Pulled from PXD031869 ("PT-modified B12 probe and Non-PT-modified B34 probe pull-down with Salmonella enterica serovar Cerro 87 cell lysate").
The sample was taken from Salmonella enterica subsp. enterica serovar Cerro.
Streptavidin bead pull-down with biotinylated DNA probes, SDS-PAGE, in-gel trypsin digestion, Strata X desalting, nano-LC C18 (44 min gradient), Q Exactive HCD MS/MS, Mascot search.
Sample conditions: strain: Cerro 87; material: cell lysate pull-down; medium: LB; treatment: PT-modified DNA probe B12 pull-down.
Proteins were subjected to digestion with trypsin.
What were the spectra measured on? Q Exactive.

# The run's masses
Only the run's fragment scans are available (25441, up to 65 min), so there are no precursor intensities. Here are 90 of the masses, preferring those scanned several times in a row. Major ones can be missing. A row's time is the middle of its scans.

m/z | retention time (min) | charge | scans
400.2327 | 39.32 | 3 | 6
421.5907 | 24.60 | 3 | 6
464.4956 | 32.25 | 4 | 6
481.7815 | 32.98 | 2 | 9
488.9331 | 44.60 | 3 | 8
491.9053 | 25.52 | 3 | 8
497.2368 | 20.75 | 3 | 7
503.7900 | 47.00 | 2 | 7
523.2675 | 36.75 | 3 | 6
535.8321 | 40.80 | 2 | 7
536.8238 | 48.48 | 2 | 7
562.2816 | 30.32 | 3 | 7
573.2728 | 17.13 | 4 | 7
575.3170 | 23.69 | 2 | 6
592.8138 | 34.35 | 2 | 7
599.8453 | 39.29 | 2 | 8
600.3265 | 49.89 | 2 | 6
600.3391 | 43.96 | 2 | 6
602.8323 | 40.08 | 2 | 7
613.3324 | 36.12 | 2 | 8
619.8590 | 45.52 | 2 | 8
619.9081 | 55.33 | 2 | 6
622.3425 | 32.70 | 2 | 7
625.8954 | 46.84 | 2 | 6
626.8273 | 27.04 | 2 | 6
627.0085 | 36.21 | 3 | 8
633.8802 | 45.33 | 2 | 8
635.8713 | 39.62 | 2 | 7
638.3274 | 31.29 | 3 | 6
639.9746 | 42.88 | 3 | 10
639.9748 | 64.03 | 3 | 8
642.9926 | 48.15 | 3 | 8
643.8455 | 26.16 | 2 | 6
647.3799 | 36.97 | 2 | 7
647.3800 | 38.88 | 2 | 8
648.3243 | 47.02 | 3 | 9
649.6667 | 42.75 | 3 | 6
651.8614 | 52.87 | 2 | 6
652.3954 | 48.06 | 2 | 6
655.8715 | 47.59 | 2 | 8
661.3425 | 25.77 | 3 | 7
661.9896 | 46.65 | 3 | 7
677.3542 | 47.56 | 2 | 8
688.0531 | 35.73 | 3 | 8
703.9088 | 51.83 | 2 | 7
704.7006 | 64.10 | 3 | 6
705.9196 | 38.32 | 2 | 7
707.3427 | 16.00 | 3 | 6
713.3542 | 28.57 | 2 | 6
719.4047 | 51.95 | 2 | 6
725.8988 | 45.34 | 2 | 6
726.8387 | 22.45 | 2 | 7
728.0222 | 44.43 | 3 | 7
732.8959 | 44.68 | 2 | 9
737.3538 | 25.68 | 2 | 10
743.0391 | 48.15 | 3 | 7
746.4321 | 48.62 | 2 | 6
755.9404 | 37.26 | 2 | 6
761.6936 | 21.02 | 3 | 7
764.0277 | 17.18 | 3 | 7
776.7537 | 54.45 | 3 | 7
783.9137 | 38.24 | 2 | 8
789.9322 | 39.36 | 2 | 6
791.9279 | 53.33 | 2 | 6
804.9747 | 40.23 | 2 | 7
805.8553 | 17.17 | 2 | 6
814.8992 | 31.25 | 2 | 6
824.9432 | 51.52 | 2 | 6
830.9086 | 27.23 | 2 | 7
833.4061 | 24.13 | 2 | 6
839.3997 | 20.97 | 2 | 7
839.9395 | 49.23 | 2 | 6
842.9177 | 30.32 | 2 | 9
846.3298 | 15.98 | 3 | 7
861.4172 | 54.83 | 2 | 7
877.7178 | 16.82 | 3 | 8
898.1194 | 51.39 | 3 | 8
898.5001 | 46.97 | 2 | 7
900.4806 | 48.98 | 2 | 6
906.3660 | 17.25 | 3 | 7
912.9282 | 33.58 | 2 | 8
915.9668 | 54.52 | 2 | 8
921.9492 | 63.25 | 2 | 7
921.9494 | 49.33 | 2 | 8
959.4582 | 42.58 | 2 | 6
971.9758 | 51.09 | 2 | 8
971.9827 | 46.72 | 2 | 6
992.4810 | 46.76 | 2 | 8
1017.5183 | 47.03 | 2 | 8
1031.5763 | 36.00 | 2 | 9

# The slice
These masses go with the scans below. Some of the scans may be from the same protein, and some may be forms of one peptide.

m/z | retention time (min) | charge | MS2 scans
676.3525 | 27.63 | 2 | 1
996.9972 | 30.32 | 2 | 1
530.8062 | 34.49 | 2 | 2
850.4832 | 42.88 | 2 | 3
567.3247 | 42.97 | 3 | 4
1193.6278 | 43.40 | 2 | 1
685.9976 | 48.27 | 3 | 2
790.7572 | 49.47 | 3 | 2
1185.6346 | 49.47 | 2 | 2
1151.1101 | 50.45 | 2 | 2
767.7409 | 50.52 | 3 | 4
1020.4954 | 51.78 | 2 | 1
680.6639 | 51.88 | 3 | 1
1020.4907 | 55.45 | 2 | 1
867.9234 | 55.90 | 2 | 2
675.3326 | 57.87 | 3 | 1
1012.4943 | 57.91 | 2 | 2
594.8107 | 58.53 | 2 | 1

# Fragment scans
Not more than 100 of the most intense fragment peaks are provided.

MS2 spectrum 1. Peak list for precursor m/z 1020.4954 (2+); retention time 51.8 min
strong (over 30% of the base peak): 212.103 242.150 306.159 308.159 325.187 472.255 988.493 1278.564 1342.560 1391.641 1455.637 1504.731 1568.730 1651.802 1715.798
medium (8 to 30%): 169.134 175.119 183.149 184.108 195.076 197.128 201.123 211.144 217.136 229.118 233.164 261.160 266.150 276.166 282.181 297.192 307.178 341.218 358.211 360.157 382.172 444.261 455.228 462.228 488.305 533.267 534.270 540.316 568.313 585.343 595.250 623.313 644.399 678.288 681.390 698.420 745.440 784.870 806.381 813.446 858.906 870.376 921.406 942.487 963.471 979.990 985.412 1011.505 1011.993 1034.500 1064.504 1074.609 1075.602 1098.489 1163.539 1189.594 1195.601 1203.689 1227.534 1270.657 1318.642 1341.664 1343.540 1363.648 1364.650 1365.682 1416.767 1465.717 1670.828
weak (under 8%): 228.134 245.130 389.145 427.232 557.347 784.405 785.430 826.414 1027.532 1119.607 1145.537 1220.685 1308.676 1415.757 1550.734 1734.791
Match: NPLFLLDEIDKM(+15.99)SSDMR - 99%
Explained peaks:
mz,ion
175.119,y1
183.149,PL-CO internal
184.108,a2
195.076,b2-NH3
201.123,LD-CO internal
211.144,PL internal
212.103,b2
229.118,LD internal
233.164,LF-CO internal
261.160,LF internal
297.192,a3
306.159,y2
307.178,b3-H2O
308.159,b3-NH3
325.187,b3
358.211,PLF internal
444.261,a4
455.228,b4-NH3
472.255,b4
557.347,a5
568.313,b5-NH3
585.343,b5
595.250,y5
678.288,y6-CH4SO
698.420,b6
784.870,y13 2+
806.381,y7-CH4SO
813.446,b7
858.906,b15-H2O 2+
870.376,y7
921.406,y8-CH4SO
942.487,b8
963.471,y16 2+
985.412,y8
988.493,p-CH4SO 2+
1034.500,y9-CH4SO
1098.489,y9
1163.539,y10-CH4SO
1227.534,y10
1278.564,y11-CH4SO
1342.560,y11
1391.641,y12-CH4SO
1455.637,y12
1504.731,y13-CH4SO
1568.730,y13
1651.802,y14-CH4SO
1670.828,b15-CH4SO
1715.798,y14

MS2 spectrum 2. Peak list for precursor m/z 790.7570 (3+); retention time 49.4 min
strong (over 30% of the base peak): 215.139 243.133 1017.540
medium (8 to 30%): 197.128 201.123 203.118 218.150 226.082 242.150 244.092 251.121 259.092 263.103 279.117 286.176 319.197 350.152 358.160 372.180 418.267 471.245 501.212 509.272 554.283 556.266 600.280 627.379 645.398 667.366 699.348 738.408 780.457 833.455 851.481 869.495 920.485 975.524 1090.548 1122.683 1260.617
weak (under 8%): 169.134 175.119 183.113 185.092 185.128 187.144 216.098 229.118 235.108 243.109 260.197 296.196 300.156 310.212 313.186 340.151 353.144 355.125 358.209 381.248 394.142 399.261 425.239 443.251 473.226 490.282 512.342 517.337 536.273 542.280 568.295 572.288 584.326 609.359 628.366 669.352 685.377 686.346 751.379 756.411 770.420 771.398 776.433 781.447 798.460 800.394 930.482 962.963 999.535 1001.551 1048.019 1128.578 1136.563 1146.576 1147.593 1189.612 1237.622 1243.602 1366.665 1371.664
Match: IEEVLTLALQNEPSGMQVVTAK - 99%
Explained peaks:
mz,ion
185.092,PS internal
185.128,LA internal
201.123,y2-NH3
215.139,a2
216.098,NE-CO internal
218.150,y2
226.082,NE-H2O internal
229.118,EV internal
242.150,LQ internal
243.109,QN internal
243.133,b2
244.092,NE internal
259.092,EE internal
286.176,TLA internal
313.186,ALQ internal
319.197,y3
340.151,EEV-H2O internal
358.160,EEV internal
372.180,b3
399.261,LTLA internal
418.267,y4
443.251,a4
471.245,b4
501.212,PSGMQ internal
509.272,y10 2+
517.337,y5
584.326,b5
600.280,PSGMQV internal
627.379,y6-H2O
628.366,y6-NH3
645.398,y6
667.366,b6-H2O
685.377,b6
751.379,y14 2+
776.433,y7
780.457,b7-H2O
798.460,b7
833.455,y8
851.481,b8-H2O
869.495,b8
920.485,y9
999.535,y10-H2O
1017.540,y10
1128.578,y11-H2O
1146.576,y11
1243.602,y12-NH3
1260.617,y12
1371.664,y13-NH3

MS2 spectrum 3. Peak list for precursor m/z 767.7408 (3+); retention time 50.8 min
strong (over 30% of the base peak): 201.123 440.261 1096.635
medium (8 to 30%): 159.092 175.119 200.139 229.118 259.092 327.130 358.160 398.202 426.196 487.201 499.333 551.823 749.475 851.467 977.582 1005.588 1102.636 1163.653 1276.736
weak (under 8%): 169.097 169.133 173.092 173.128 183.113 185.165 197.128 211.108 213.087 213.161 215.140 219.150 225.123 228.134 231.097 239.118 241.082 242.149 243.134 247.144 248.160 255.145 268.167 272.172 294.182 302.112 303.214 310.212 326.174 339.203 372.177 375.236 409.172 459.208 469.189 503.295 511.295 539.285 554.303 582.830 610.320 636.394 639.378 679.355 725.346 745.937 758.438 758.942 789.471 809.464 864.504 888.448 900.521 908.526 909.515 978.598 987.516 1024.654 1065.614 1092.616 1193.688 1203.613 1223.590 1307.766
Match: DLEEIPDNVIADLDIHPVKR - 99%
Explained peaks:
mz,ion
175.119,y1
201.123,a2
211.108,b2-H2O
229.118,b2
303.214,y2
327.130,PDN internal
358.160,b3
372.177,LEE internal
426.196,PDNV internal
459.208,a4
469.189,b4-H2O
487.201,b4
499.333,y4
539.285,PDNVI internal
610.320,PDNVIA internal
636.394,y5
749.475,y6
851.467,y15 2+
864.504,y7
977.582,y8
1092.616,y9
1163.653,y10
1276.736,y11
Probably mixed in: FVWPPVIAALHER (2+, m/z 767.93): b2 247.144, y4 554.303, y7 809.464, y8 908.526, y9 1005.588, y10 1102.636

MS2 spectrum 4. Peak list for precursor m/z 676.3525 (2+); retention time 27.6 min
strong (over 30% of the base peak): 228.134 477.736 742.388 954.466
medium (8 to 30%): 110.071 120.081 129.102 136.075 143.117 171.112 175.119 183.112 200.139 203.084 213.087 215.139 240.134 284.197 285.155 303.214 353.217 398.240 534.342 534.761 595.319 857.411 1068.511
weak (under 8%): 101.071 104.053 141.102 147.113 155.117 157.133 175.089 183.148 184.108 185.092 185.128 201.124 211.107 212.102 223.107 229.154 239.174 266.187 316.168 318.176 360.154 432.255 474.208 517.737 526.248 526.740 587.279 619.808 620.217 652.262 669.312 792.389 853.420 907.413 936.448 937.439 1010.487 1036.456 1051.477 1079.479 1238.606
Match: LGINPDFYEKR - 99%
Explained peaks:
mz,ion
120.081,F immonium
136.075,Y immonium
143.117,a2
171.112,b2
175.119,y1
184.108,NP-CO internal
185.092,PD-CO internal
200.139,IN-CO internal
212.102,NP internal
213.087,PD internal
228.134,IN internal
266.187,b3-H2O
284.197,b3
285.155,GIN internal
303.214,y2
360.154,PDF internal
398.240,b4
432.255,y3
477.736,y7 2+
526.248,y8-NH3 2+
534.761,y8 2+
595.319,y4
619.808,y10 2+
652.262,PDFYE internal
742.388,y5
857.411,y6
936.448,y7-H2O
937.439,y7-NH3
954.466,y7
1051.477,y8-NH3
1068.511,y8
1238.606,y10

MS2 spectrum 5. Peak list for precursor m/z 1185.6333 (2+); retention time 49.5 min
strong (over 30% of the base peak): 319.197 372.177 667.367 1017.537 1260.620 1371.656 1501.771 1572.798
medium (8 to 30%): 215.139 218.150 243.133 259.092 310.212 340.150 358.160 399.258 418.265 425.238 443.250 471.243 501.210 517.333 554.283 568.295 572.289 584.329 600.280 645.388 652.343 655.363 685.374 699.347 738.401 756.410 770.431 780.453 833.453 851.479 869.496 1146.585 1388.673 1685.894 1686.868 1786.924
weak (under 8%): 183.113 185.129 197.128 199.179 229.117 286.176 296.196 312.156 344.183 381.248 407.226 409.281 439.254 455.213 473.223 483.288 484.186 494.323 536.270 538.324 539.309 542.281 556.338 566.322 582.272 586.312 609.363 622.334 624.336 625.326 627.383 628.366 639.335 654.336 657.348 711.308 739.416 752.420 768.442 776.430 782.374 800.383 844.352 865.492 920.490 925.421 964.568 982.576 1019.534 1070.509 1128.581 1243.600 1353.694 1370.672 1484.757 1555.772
Same neutral mass as scan 2, in a different charge state and at about the same time. The peaks in common include scan 2's y5, y6, y7, y8, y9, y10, y11 and y12.
Match: IEEVLTLALQNEPSGMQVVTAK - 99%
Explained peaks:
mz,ion
185.129,LA internal
215.139,a2
218.150,y2
229.117,EV internal
243.133,b2
259.092,EE internal
286.176,TLA internal
319.197,y3
340.150,EEV-H2O internal
344.183,a3
358.160,EEV internal
372.177,b3
399.258,LTLA internal
418.265,y4
443.250,a4
471.243,b4
501.210,PSGMQ internal
517.333,y5
566.322,b5-H2O
584.329,b5
600.280,PSGMQV internal
627.383,y6-H2O
628.366,y6-NH3
645.388,y6
667.367,b6-H2O
685.374,b6
776.430,y7
780.453,b7-H2O
833.453,y8
851.479,b8-H2O
869.496,b8
920.490,y9
964.568,b9-H2O
982.576,b9
1017.537,y10
1128.581,y11-H2O
1146.585,y11
1243.600,y12-NH3
1260.620,y12
1370.672,y13-H2O
1371.656,y13-NH3
1388.673,y13
1501.771,y14
1555.772,y15-NH3
1572.798,y15
1685.894,y16
1786.924,y17

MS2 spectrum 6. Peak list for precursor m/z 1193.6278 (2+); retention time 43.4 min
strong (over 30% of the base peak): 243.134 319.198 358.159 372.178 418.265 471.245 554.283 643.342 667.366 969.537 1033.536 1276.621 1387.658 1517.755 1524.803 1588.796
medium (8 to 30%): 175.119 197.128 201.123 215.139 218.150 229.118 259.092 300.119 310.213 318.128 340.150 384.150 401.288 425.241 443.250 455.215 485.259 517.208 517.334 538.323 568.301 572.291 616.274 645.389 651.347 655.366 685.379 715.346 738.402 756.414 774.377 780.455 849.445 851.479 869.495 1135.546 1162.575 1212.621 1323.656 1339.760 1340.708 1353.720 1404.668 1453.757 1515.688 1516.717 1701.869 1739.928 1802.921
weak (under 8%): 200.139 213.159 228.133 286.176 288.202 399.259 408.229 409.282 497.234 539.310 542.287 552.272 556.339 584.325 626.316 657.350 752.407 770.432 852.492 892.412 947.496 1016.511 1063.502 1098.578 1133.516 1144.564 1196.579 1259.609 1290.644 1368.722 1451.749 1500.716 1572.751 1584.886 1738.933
Against scan 5, this peptide measures about 15.99 Da heavier. The peaks in common include scan 5's b5, b6, b8, y2, y3, y4, y5 and y6. Shifted by that mass: scan 5's y8 to 849.445, y10 to 1033.536, y11 to 1162.575, y12 to 1276.621, y13 to 1404.668.
Match: IEEVLTLALQNEPSGM(+15.99)QVVTAK - 99%
Explained peaks:
mz,ion
200.139,y2-H2O
201.123,y2-NH3
213.159,VL internal
215.139,a2
218.150,y2
228.133,QV internal
229.118,EV internal
243.134,b2
259.092,EE internal
286.176,TLA internal
319.198,y3
340.150,EEV-H2O internal
358.159,EEV internal
372.178,b3
399.259,LTLA internal
418.265,y4
443.250,a4
471.245,b4
517.208,PSGM(+15.99)Q internal
517.334,y5
584.325,b5
616.274,PSGM(+15.99)QV internal
645.389,y6
667.366,b6-H2O
685.379,b6
780.455,b7-H2O
849.445,y8
851.479,b8-H2O
869.495,b8
969.537,y10-CH4SO
1016.511,y10-NH3
1033.536,y10
1098.578,y11-CH4SO
1144.564,y11-H2O
1162.575,y11
1212.621,y12-CH4SO
1259.609,y12-NH3
1276.621,y12
1353.720,b12
1387.658,y13-NH3
1404.668,y13
1453.757,y14-CH4SO
1500.716,y14-NH3
1517.755,y14
1524.803,y15-CH4SO
1588.796,y15
1701.869,y16
1738.933,y17-CH4SO
1739.928,y17-CH4SO isotope
1802.921,y17

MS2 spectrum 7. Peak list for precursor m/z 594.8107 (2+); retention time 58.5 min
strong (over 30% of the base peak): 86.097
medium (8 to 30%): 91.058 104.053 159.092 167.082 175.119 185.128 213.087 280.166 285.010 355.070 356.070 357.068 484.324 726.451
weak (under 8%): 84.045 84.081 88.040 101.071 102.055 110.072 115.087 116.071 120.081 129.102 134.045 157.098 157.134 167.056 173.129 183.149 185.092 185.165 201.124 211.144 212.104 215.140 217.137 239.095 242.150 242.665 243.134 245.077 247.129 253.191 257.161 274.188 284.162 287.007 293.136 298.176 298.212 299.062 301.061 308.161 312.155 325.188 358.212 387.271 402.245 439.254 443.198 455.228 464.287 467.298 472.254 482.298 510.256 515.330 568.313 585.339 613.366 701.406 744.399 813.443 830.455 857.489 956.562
Relative to scan 1, this peptide measures about 851.37 Da lighter. The peaks in common include scan 1's b2, b3, b4, b5 and b7. Shifted by that mass: that scan's y8 to 134.045 (y1 here).
Match: NPLFLLDEID - 85%
Explained peaks:
mz,ion
84.045,E-H2O immonium
86.097,L/I immonium
88.040,D immonium
102.055,E immonium
120.081,F immonium
134.045,y1
212.104,b2
247.129,y2
308.161,b3-NH3
325.188,b3
358.212,PLF internal
455.228,b4-NH3
472.254,b4
568.313,b5-NH3
585.339,b5
813.443,b7

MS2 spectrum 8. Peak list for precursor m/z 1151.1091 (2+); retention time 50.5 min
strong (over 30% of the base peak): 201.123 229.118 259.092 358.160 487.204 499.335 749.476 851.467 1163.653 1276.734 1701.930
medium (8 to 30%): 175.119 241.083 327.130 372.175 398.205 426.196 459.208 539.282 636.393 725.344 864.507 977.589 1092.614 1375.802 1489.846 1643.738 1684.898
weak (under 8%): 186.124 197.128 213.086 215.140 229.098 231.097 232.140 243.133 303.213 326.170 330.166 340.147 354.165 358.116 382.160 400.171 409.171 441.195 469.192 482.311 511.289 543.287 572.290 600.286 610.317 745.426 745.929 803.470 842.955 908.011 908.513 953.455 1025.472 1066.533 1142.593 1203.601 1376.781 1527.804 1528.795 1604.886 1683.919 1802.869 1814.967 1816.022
The same neutral mass as scan 3, at another charge and at about the same time. The peaks in common include that scan's y5, y6, y7, y8, y9, y10, y11 and y15 2+.
Match: DLEEIPDNVIADLDIHPVKR - 99%
Explained peaks:
mz,ion
175.119,y1
197.128,PV internal
201.123,a2
213.086,PD internal
215.140,LE-CO internal
229.118,b2
231.097,EE-CO internal
241.083,EE-H2O internal
243.133,LE internal
259.092,EE internal
303.213,y2
326.170,IPD internal
327.130,PDN internal
330.166,a3
340.147,b3-H2O
354.165,LEE-H2O internal
358.160,b3
372.175,LEE internal
426.196,PDNV internal
459.208,a4
469.192,b4-H2O
482.311,y4-NH3
487.204,b4
499.335,y4
539.282,PDNVI internal
572.290,a5
600.286,b5
610.317,PDNVIA internal
636.393,y5
745.426,y13 2+
749.476,y6
842.955,y15-NH3 2+
851.467,y15 2+
864.507,y7
908.011,y16 2+
977.589,y8
1025.472,b9
1092.614,y9
1142.593,p-NH3 2+
1163.653,y10
1276.734,y11
1375.802,y12
1489.846,y13
1604.886,y14
1683.919,y15-H2O
1684.898,y15-NH3
1701.930,y15
1802.869,b16

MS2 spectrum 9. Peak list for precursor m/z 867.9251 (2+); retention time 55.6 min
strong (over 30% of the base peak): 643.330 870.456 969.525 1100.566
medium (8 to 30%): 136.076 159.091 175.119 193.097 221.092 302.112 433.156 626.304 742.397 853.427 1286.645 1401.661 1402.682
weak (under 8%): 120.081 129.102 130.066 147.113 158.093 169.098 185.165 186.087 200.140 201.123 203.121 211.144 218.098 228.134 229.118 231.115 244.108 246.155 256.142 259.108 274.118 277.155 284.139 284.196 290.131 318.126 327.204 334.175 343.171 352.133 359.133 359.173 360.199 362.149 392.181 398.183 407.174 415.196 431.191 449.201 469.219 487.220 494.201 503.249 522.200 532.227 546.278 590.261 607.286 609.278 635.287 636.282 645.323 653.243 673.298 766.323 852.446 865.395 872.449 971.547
Match: GYIDWMVQVPWNAR - 99%
Explained peaks:
mz,ion
136.076,Y immonium
158.093,y1-NH3
159.091,W immonium
175.119,y1
186.087,NA internal
193.097,a2
200.140,VQ-CO internal
201.123,ID-CO internal
203.121,MV-CO internal
221.092,b2
228.134,VQ internal
229.118,ID internal
231.115,MV internal
246.155,y2
256.142,PW-CO internal
274.118,DW-CO internal
277.155,YI internal
284.139,PW internal
290.131,WM-CO internal
302.112,DW internal
318.126,WM internal
327.204,VQV internal
334.175,b3
343.171,y3-NH3
359.173,MVQ internal
360.199,y3
392.181,YID internal
398.183,PWN internal
415.196,IDW internal
431.191,b4-H2O
433.156,DWM internal
449.201,b4
469.219,PWNA internal
546.278,y4
607.286,a5
626.304,y5-NH3
635.287,b5
643.330,y5
742.397,y6
766.323,b6
853.427,y7-NH3
865.395,b7
870.456,y7
969.525,y8
1100.566,y9
1286.645,y10
1401.661,y11

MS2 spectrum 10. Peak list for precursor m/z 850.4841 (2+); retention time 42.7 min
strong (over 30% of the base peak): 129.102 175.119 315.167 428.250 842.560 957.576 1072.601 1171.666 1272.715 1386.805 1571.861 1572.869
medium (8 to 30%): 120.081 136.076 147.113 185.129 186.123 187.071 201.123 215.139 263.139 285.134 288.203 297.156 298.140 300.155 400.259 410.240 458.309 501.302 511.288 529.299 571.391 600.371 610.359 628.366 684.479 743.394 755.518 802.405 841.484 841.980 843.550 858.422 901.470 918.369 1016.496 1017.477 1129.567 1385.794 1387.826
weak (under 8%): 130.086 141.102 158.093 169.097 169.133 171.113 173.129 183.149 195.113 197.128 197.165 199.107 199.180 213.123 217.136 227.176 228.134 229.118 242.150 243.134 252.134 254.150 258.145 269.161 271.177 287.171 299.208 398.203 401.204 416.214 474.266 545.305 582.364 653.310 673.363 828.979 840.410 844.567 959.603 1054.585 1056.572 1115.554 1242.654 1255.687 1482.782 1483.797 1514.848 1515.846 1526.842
Match: KGELTVDDSAIIGIIR - 99%
Explained peaks:
mz,ion
158.093,y1-NH3
169.097,b2-NH3
171.113,IG internal
173.129,TV-CO internal
175.119,y1
185.129,AI internal
186.123,b2
187.071,GE internal
197.128,LT-H2O internal
199.180,II-CO internal
201.123,TV internal
215.139,LT internal
227.176,II internal
243.134,EL internal
271.177,y2-NH3
287.171,a3
288.203,y2
297.156,b3-H2O
298.140,b3-NH3
300.155,GEL internal
315.167,b3
401.204,GELT internal
410.240,b4-H2O
428.250,b4
458.309,y4
501.302,a5
511.288,b5-H2O
529.299,b5
571.391,y5
600.371,a6
610.359,b6-H2O
628.366,b6
684.479,y6
743.394,b7
755.518,y7
840.410,b8-H2O
841.484,p-H2O 2+
841.980,p-NH3 2+
858.422,b8
957.576,y9
1016.496,b10
1054.585,y10-H2O
1072.601,y10
1129.567,b11
1171.666,y11
1242.654,b12
1255.687,y12-NH3
1272.715,y12
1385.794,y13
1386.805,y13 isotope
1514.848,y14
1515.846,y14 isotope
1571.861,y15
1572.869,y15 isotope

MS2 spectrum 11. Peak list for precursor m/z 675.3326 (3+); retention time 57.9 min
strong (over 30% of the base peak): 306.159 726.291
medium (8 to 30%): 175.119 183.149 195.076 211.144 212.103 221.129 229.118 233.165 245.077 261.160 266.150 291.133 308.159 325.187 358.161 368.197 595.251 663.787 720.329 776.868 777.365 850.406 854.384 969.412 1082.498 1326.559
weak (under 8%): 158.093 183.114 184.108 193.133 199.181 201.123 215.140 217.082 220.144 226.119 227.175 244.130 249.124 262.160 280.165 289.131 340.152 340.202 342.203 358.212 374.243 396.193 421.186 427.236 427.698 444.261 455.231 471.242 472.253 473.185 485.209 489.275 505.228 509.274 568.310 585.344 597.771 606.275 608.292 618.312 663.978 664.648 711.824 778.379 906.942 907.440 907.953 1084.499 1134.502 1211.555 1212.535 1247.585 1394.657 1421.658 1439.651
Relative to scan 1, this peptide measures about 16.00 Da lighter. Recurring here: that scan's b2, b3, b4, b5, y1, y2 and y5. Shifted by that mass: scan 1's y7 to 854.384, y8 to 969.412, y9 to 1082.498, y11 to 1326.559, y12 to 1439.651.
Match: NPLFLLDEIDKMSSDMR - 99%
Explained peaks:
mz,ion
158.093,y1-NH3
175.119,y1
183.149,PL-CO internal
184.108,a2
195.076,b2-NH3
199.181,LL-CO internal
201.123,LD-CO internal
211.144,PL internal
212.103,b2
217.082,DE-CO internal
227.175,LL internal
229.118,LD internal
233.165,LF-CO internal
244.130,DK internal
245.077,DE internal
261.160,LF internal
289.131,y2-NH3
306.159,y2
308.159,b3-NH3
325.187,b3
340.152,LDE-H2O internal
342.203,LLD internal
358.161,LDE internal
358.212,PLF internal
374.243,LFL internal
421.186,y3
427.698,y7 2+
444.261,a4
455.231,b4-NH3
471.242,LLDE internal
472.253,b4
473.185,DEID internal
485.209,y8 2+
568.310,b5-NH3
585.344,b5
595.251,y5
606.275,y10 2+
663.787,y11 2+
720.329,y12 2+
726.291,y6
776.868,y13 2+
777.365,y13 2+ isotope
850.406,y14 2+
854.384,y7
906.942,y15 2+
969.412,y8
1082.498,y9
1326.559,y11
1439.651,y12

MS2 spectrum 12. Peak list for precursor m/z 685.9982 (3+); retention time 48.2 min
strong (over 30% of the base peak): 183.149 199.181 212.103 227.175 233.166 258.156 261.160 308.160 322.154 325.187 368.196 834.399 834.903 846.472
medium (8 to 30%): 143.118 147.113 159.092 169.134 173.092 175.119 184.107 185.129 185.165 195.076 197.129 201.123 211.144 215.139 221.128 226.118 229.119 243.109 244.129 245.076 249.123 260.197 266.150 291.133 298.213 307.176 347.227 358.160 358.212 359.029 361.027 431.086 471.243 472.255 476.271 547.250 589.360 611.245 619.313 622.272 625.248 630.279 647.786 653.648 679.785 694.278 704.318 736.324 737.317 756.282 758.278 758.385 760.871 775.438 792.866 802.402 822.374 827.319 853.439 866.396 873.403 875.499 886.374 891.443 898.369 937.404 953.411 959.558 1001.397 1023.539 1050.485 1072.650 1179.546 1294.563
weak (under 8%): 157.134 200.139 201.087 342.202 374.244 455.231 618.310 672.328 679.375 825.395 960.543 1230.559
Relative to scan 1, this peptide measures about 16.00 Da heavier. The peaks in common include scan 1's b2, b3, b4 and y1. Shifted by that mass, divided by the ion's charge: scan 1's y2 to 322.154, y5 to 611.245, y7 to 886.374, y8 to 1001.397, y13 2+ to 792.866.
Match: NPLFLLDEIDKM(+15.99)SSDM(+15.99)R - 99%
Explained peaks:
mz,ion
175.119,y1
184.107,a2
195.076,b2-NH3
212.103,b2
258.156,y2-CH4SO
307.176,b3-H2O
308.160,b3-NH3
322.154,y2
325.187,b3
342.202,LLD internal
358.160,LDE internal
358.212,PLF internal
374.244,LFL internal
455.231,b4-NH3
471.243,LLDE internal
472.255,b4
547.250,y5-CH4SO
611.245,y5
622.272,y10 2+
647.786,y11-CH4SO 2+
679.785,y11 2+
694.278,y6-CH4SO
736.324,y12 2+
758.278,y6
760.871,y13-CH4SO 2+
792.866,y13 2+
822.374,y7-CH4SO
834.399,y14-CH4SO 2+
834.903,y14-CH4SO 2+ isotope
866.396,y14 2+
886.374,y7
937.404,y8-CH4SO
1001.397,y8
1050.485,y9-CH4SO
1294.563,y11-CH4SO

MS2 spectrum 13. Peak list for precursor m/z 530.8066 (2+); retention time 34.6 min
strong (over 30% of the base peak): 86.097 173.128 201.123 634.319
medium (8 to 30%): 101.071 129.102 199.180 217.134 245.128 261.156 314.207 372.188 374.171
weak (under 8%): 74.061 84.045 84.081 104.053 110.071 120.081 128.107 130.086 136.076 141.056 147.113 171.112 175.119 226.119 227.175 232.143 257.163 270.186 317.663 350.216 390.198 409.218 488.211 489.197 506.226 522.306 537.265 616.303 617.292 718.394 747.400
Match: TVLIPFENK - 99%
Explained peaks:
mz,ion
74.061,a1
84.045,E-H2O immonium
84.081,K-NH3 immonium
86.097,L/I immonium
120.081,F immonium
129.102,y1-H2O
130.086,y1-NH3
147.113,y1
173.128,a2
199.180,LI-CO internal
201.123,b2
217.134,PF-CO internal
227.175,LI internal
245.128,PF internal
261.156,y2
314.207,b3
317.663,y5 2+
372.188,y3-H2O
374.171,PFE internal
390.198,y3
488.211,PFEN internal
537.265,y4
616.303,y5-H2O
617.292,y5-NH3
634.319,y5
747.400,y6

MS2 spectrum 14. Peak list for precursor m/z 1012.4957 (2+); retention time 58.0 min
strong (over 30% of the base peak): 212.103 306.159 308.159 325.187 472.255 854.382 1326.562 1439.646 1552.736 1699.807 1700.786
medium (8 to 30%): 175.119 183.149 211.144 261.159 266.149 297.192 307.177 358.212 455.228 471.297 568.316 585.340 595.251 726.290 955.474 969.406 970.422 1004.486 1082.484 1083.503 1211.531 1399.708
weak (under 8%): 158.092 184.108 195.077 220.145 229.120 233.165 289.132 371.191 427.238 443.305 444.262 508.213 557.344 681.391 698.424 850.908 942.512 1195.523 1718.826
The same neutral mass as scan 11, in a different charge state and at about the same time. The peaks in common include that scan's y2, y5, y6, y7, y8, y9, y11 and y12.
Match: NPLFLLDEIDKMSSDMR - 99%
Explained peaks:
mz,ion
158.092,y1-NH3
175.119,y1
183.149,PL-CO internal
184.108,a2
195.077,b2-NH3
211.144,PL internal
212.103,b2
229.120,LD internal
233.165,LF-CO internal
261.159,LF internal
289.132,y2-NH3
297.192,a3
306.159,y2
307.177,b3-H2O
308.159,b3-NH3
325.187,b3
358.212,PLF internal
444.262,a4
455.228,b4-NH3
471.297,PLFL internal
472.255,b4
508.213,y4
557.344,a5
568.316,b5-NH3
585.340,b5
595.251,y5
681.391,b6-NH3
698.424,b6
726.290,y6
850.908,b15-H2O 2+
854.382,y7
955.474,y16 2+
969.406,y8
1082.484,y9
1211.531,y10
1326.562,y11
1439.646,y12
1552.736,y13
1699.807,y14
1718.826,b15

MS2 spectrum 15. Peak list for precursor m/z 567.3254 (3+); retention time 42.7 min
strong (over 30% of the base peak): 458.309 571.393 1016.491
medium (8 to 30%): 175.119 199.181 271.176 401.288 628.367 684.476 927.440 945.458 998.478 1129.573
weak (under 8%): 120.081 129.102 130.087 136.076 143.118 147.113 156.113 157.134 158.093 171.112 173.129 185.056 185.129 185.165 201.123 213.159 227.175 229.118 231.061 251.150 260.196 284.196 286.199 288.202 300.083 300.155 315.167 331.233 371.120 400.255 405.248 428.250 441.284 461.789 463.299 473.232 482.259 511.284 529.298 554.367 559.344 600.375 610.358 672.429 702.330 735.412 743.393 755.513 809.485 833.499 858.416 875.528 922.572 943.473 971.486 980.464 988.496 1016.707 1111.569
The same neutral mass as scan 10, at another charge and at about the same time. Shared peaks include scan 10's b10, b11, y1, y2, y4, y5, y6 and y7.
Match: KGELTVDDSAIIGIIR - 99%
Explained peaks:
mz,ion
143.118,IG-CO internal
157.134,AI-CO internal
158.093,y1-NH3
171.112,IG internal
173.129,TV-CO internal
175.119,y1
185.129,AI internal
199.181,II-CO internal
201.123,TV internal
227.175,II internal
231.061,DD internal
271.176,y2-NH3
284.196,IIG internal
286.199,y5 2+
288.202,y2
300.155,GEL internal
315.167,b3
400.255,a4
401.288,y3
428.250,b4
441.284,y4-NH3
458.309,y4
473.232,b9 2+
511.284,b5-H2O
529.298,b5
554.367,y5-NH3
571.393,y5
600.375,a6
610.358,b6-H2O
628.367,b6
684.476,y6
743.393,b7
755.513,y7
858.416,b8
927.440,b9-H2O
945.458,b9
988.496,a10
998.478,b10-H2O
1016.491,b10
1111.569,b11-H2O
1129.573,b11

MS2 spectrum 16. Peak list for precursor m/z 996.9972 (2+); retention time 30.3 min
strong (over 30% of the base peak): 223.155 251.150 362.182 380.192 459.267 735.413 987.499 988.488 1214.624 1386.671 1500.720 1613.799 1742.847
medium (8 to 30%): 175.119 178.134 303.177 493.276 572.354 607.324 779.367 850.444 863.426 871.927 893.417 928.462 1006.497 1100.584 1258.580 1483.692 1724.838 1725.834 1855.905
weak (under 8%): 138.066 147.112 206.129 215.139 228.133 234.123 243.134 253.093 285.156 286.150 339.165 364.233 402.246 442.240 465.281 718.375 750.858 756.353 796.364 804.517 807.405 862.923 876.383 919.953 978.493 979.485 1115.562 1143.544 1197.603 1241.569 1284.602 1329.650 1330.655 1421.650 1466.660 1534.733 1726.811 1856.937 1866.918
Match: HIEINGDNLHDYLGVQR - 99%
Explained peaks:
mz,ion
175.119,y1
215.139,IE-CO internal
223.155,a2
228.133,IN internal
243.134,IE internal
251.150,b2
253.093,HD internal
285.156,ING internal
286.150,y2-NH3
303.177,y2
362.182,b3-H2O
380.192,b3
402.246,y3
442.240,y4-NH3
459.267,y4
465.281,a4
493.276,b4
572.354,y5
607.324,b5
735.413,y6
750.858,y13 2+
779.367,b7
807.405,y14 2+
850.444,y7
862.923,y15-H2O 2+
863.426,y15-H2O 2+ isotope
871.927,y15 2+
876.383,b8-NH3
893.417,b8
919.953,y16-NH3 2+
928.462,y16 2+
978.493,a9
987.499,y8
988.488,p-NH3 2+
1006.497,b9
1100.584,y9
1115.562,a10
1143.544,b10
1197.603,y10-NH3
1214.624,y10
1241.569,b11-NH3
1258.580,b11
1329.650,y11
1386.671,y12
1421.650,b12
1483.692,y13-NH3
1500.720,y13
1534.733,b13
1613.799,y14
1724.838,y15-H2O
1725.834,y15-NH3
1742.847,y15
1855.905,y16

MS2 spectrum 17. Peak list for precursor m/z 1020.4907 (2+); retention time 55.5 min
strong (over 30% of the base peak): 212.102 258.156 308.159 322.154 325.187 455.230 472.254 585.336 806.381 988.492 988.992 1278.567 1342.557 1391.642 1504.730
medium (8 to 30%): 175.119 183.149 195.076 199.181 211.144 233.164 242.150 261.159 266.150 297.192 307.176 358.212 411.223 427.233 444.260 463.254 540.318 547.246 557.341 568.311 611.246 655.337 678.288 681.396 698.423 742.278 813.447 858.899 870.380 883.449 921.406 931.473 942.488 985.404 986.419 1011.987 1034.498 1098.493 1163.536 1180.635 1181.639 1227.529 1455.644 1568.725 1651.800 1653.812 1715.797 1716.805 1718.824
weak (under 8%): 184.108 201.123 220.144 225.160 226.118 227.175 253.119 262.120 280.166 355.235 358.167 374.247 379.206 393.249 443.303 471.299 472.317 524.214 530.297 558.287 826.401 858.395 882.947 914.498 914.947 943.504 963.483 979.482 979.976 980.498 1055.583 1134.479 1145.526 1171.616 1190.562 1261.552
The same precursor as scan 1, but 4 min later. A modification may sit on another residue here, which would move the fragments between the two sites. Shared peaks include scan 1's y7, y8, y9, y10, y11, y12, y13 and y14.
Match: NPLFLLDEIDKMSSDM(+15.99)R - 99%
Explained peaks:
mz,ion
175.119,y1
183.149,PL-CO internal
184.108,a2
195.076,b2-NH3
199.181,LL-CO internal
211.144,PL internal
212.102,b2
227.175,LL internal
233.164,LF-CO internal
258.156,y2-CH4SO
261.159,LF internal
297.192,a3
307.176,b3-H2O
308.159,b3-NH3
322.154,y2
325.187,b3
358.212,PLF internal
444.260,a4
455.230,b4-NH3
471.299,PLFL internal
472.254,b4
524.214,y4
547.246,y5-CH4SO
557.341,a5
568.311,b5-NH3
585.336,b5
611.246,y5
678.288,y6-CH4SO
681.396,b6-NH3
698.423,b6
742.278,y6
806.381,y7-CH4SO
813.447,b7
826.401,y14-CH4SO 2+
858.395,y14 2+
870.380,y7
882.947,y15-CH4SO 2+
883.449,y15-CH4SO 2+ isotope
914.498,a8
914.947,y15 2+
921.406,y8-CH4SO
942.488,b8
985.404,y8
988.492,p-CH4SO 2+
988.992,p-CH4SO 2+ isotope
1011.987,p-NH3 2+
1034.498,y9-CH4SO
1055.583,b9
1098.493,y9
1163.536,y10-CH4SO
1227.529,y10
1278.567,y11-CH4SO
1342.557,y11
1391.642,y12-CH4SO
1455.644,y12
1504.730,y13-CH4SO
1568.725,y13
1651.800,y14-CH4SO
1715.797,y14
1716.805,y14 isotope
1718.824,b15

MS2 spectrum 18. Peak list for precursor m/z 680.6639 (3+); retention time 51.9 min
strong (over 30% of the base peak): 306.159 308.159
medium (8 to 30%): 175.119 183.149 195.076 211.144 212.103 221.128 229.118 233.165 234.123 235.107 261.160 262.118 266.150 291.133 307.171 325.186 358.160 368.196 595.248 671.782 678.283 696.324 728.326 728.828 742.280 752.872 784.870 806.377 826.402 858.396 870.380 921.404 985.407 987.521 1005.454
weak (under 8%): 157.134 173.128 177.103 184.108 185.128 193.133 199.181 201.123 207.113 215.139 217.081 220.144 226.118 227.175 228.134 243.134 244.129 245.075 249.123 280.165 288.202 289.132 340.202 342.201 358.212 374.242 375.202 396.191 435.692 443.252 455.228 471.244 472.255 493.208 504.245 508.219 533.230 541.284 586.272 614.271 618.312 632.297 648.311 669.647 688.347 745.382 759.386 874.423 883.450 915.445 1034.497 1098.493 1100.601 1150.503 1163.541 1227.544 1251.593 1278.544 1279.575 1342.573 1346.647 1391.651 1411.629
Same neutral mass as scan 17, in a different charge state, but 4 min earlier. A modification may sit on another residue here, which would move the fragments between the two sites. The peaks in common include scan 17's y1, y6, y7, y8, y9, y10, y11 and y14 2+.
Match: NPLFLLDEIDKM(+15.99)SSDMR - 99%
Explained peaks:
mz,ion
175.119,y1
183.149,PL-CO internal
184.108,a2
195.076,b2-NH3
199.181,LL-CO internal
201.123,LD-CO internal
211.144,PL internal
212.103,b2
215.139,EI-CO internal
217.081,DE-CO internal
227.175,LL internal
229.118,LD internal
233.165,LF-CO internal
243.134,EI internal
244.129,DK internal
245.075,DE internal
261.160,LF internal
289.132,y2-NH3
306.159,y2
308.159,b3-NH3
325.186,b3
342.201,LLD internal
358.160,LDE internal
358.212,PLF internal
374.242,LFL internal
435.692,y7 2+
455.228,b4-NH3
471.244,LLDE internal
472.255,b4
493.208,y8 2+
504.245,IDKM(+15.99) internal
508.219,y4
595.248,y5
614.271,y10 2+
671.782,y11 2+
678.283,y6-CH4SO
696.324,y12-CH4SO 2+
728.326,y12 2+
728.828,y12 2+ isotope
742.280,y6
752.872,y13-CH4SO 2+
784.870,y13 2+
806.377,y7-CH4SO
826.402,y14-CH4SO 2+
858.396,y14 2+
870.380,y7
921.404,y8-CH4SO
985.407,y8
1034.497,y9-CH4SO
1098.493,y9
1163.541,y10-CH4SO
1227.544,y10
1342.573,y11
1391.651,y12-CH4SO

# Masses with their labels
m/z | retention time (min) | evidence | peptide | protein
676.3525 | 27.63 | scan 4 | LGINPDFYEKR | lon
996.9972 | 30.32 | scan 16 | HIEINGDNLHDYLGVQR | lon
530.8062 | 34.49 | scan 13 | TVLIPFENK | lon
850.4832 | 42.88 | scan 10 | KGELTVDDSAIIGIIR | lon
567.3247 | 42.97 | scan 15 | KGELTVDDSAIIGIIR | lon
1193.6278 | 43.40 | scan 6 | IEEVLTLALQNEPSGM(+15.99)QVVTAK | lon
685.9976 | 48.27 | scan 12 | NPLFLLDEIDKM(+15.99)SSDM(+15.99)R | lon
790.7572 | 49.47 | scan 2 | IEEVLTLALQNEPSGMQVVTAK | lon
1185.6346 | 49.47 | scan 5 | IEEVLTLALQNEPSGMQVVTAK | lon
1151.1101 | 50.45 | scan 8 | DLEEIPDNVIADLDIHPVKR | lon
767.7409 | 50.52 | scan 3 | DLEEIPDNVIADLDIHPVKR | lon
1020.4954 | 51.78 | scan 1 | NPLFLLDEIDKM(+15.99)SSDMR | lon
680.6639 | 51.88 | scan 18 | NPLFLLDEIDKM(+15.99)SSDMR | lon
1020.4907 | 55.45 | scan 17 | NPLFLLDEIDKMSSDM(+15.99)R | lon
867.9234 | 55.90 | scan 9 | GYIDWMVQVPWNAR | lon
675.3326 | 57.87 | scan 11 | NPLFLLDEIDKMSSDMR | lon
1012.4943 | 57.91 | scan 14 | NPLFLLDEIDKMSSDMR | lon
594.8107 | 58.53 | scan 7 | NPLFLLDEID | lon

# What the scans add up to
- Scans 1, 2, 3, 4, 5, 6, 7, 8, 9, 10, 11, 12, 13, 14, 15, 16, 17 and 18: 9 peptides of Lon protease (lon, A0A2T9Q8D3). These scans cover residues 293-306, 417-433, 518-533, 567-583, 652-662, 733-741 and 743-784 of its 784 residues.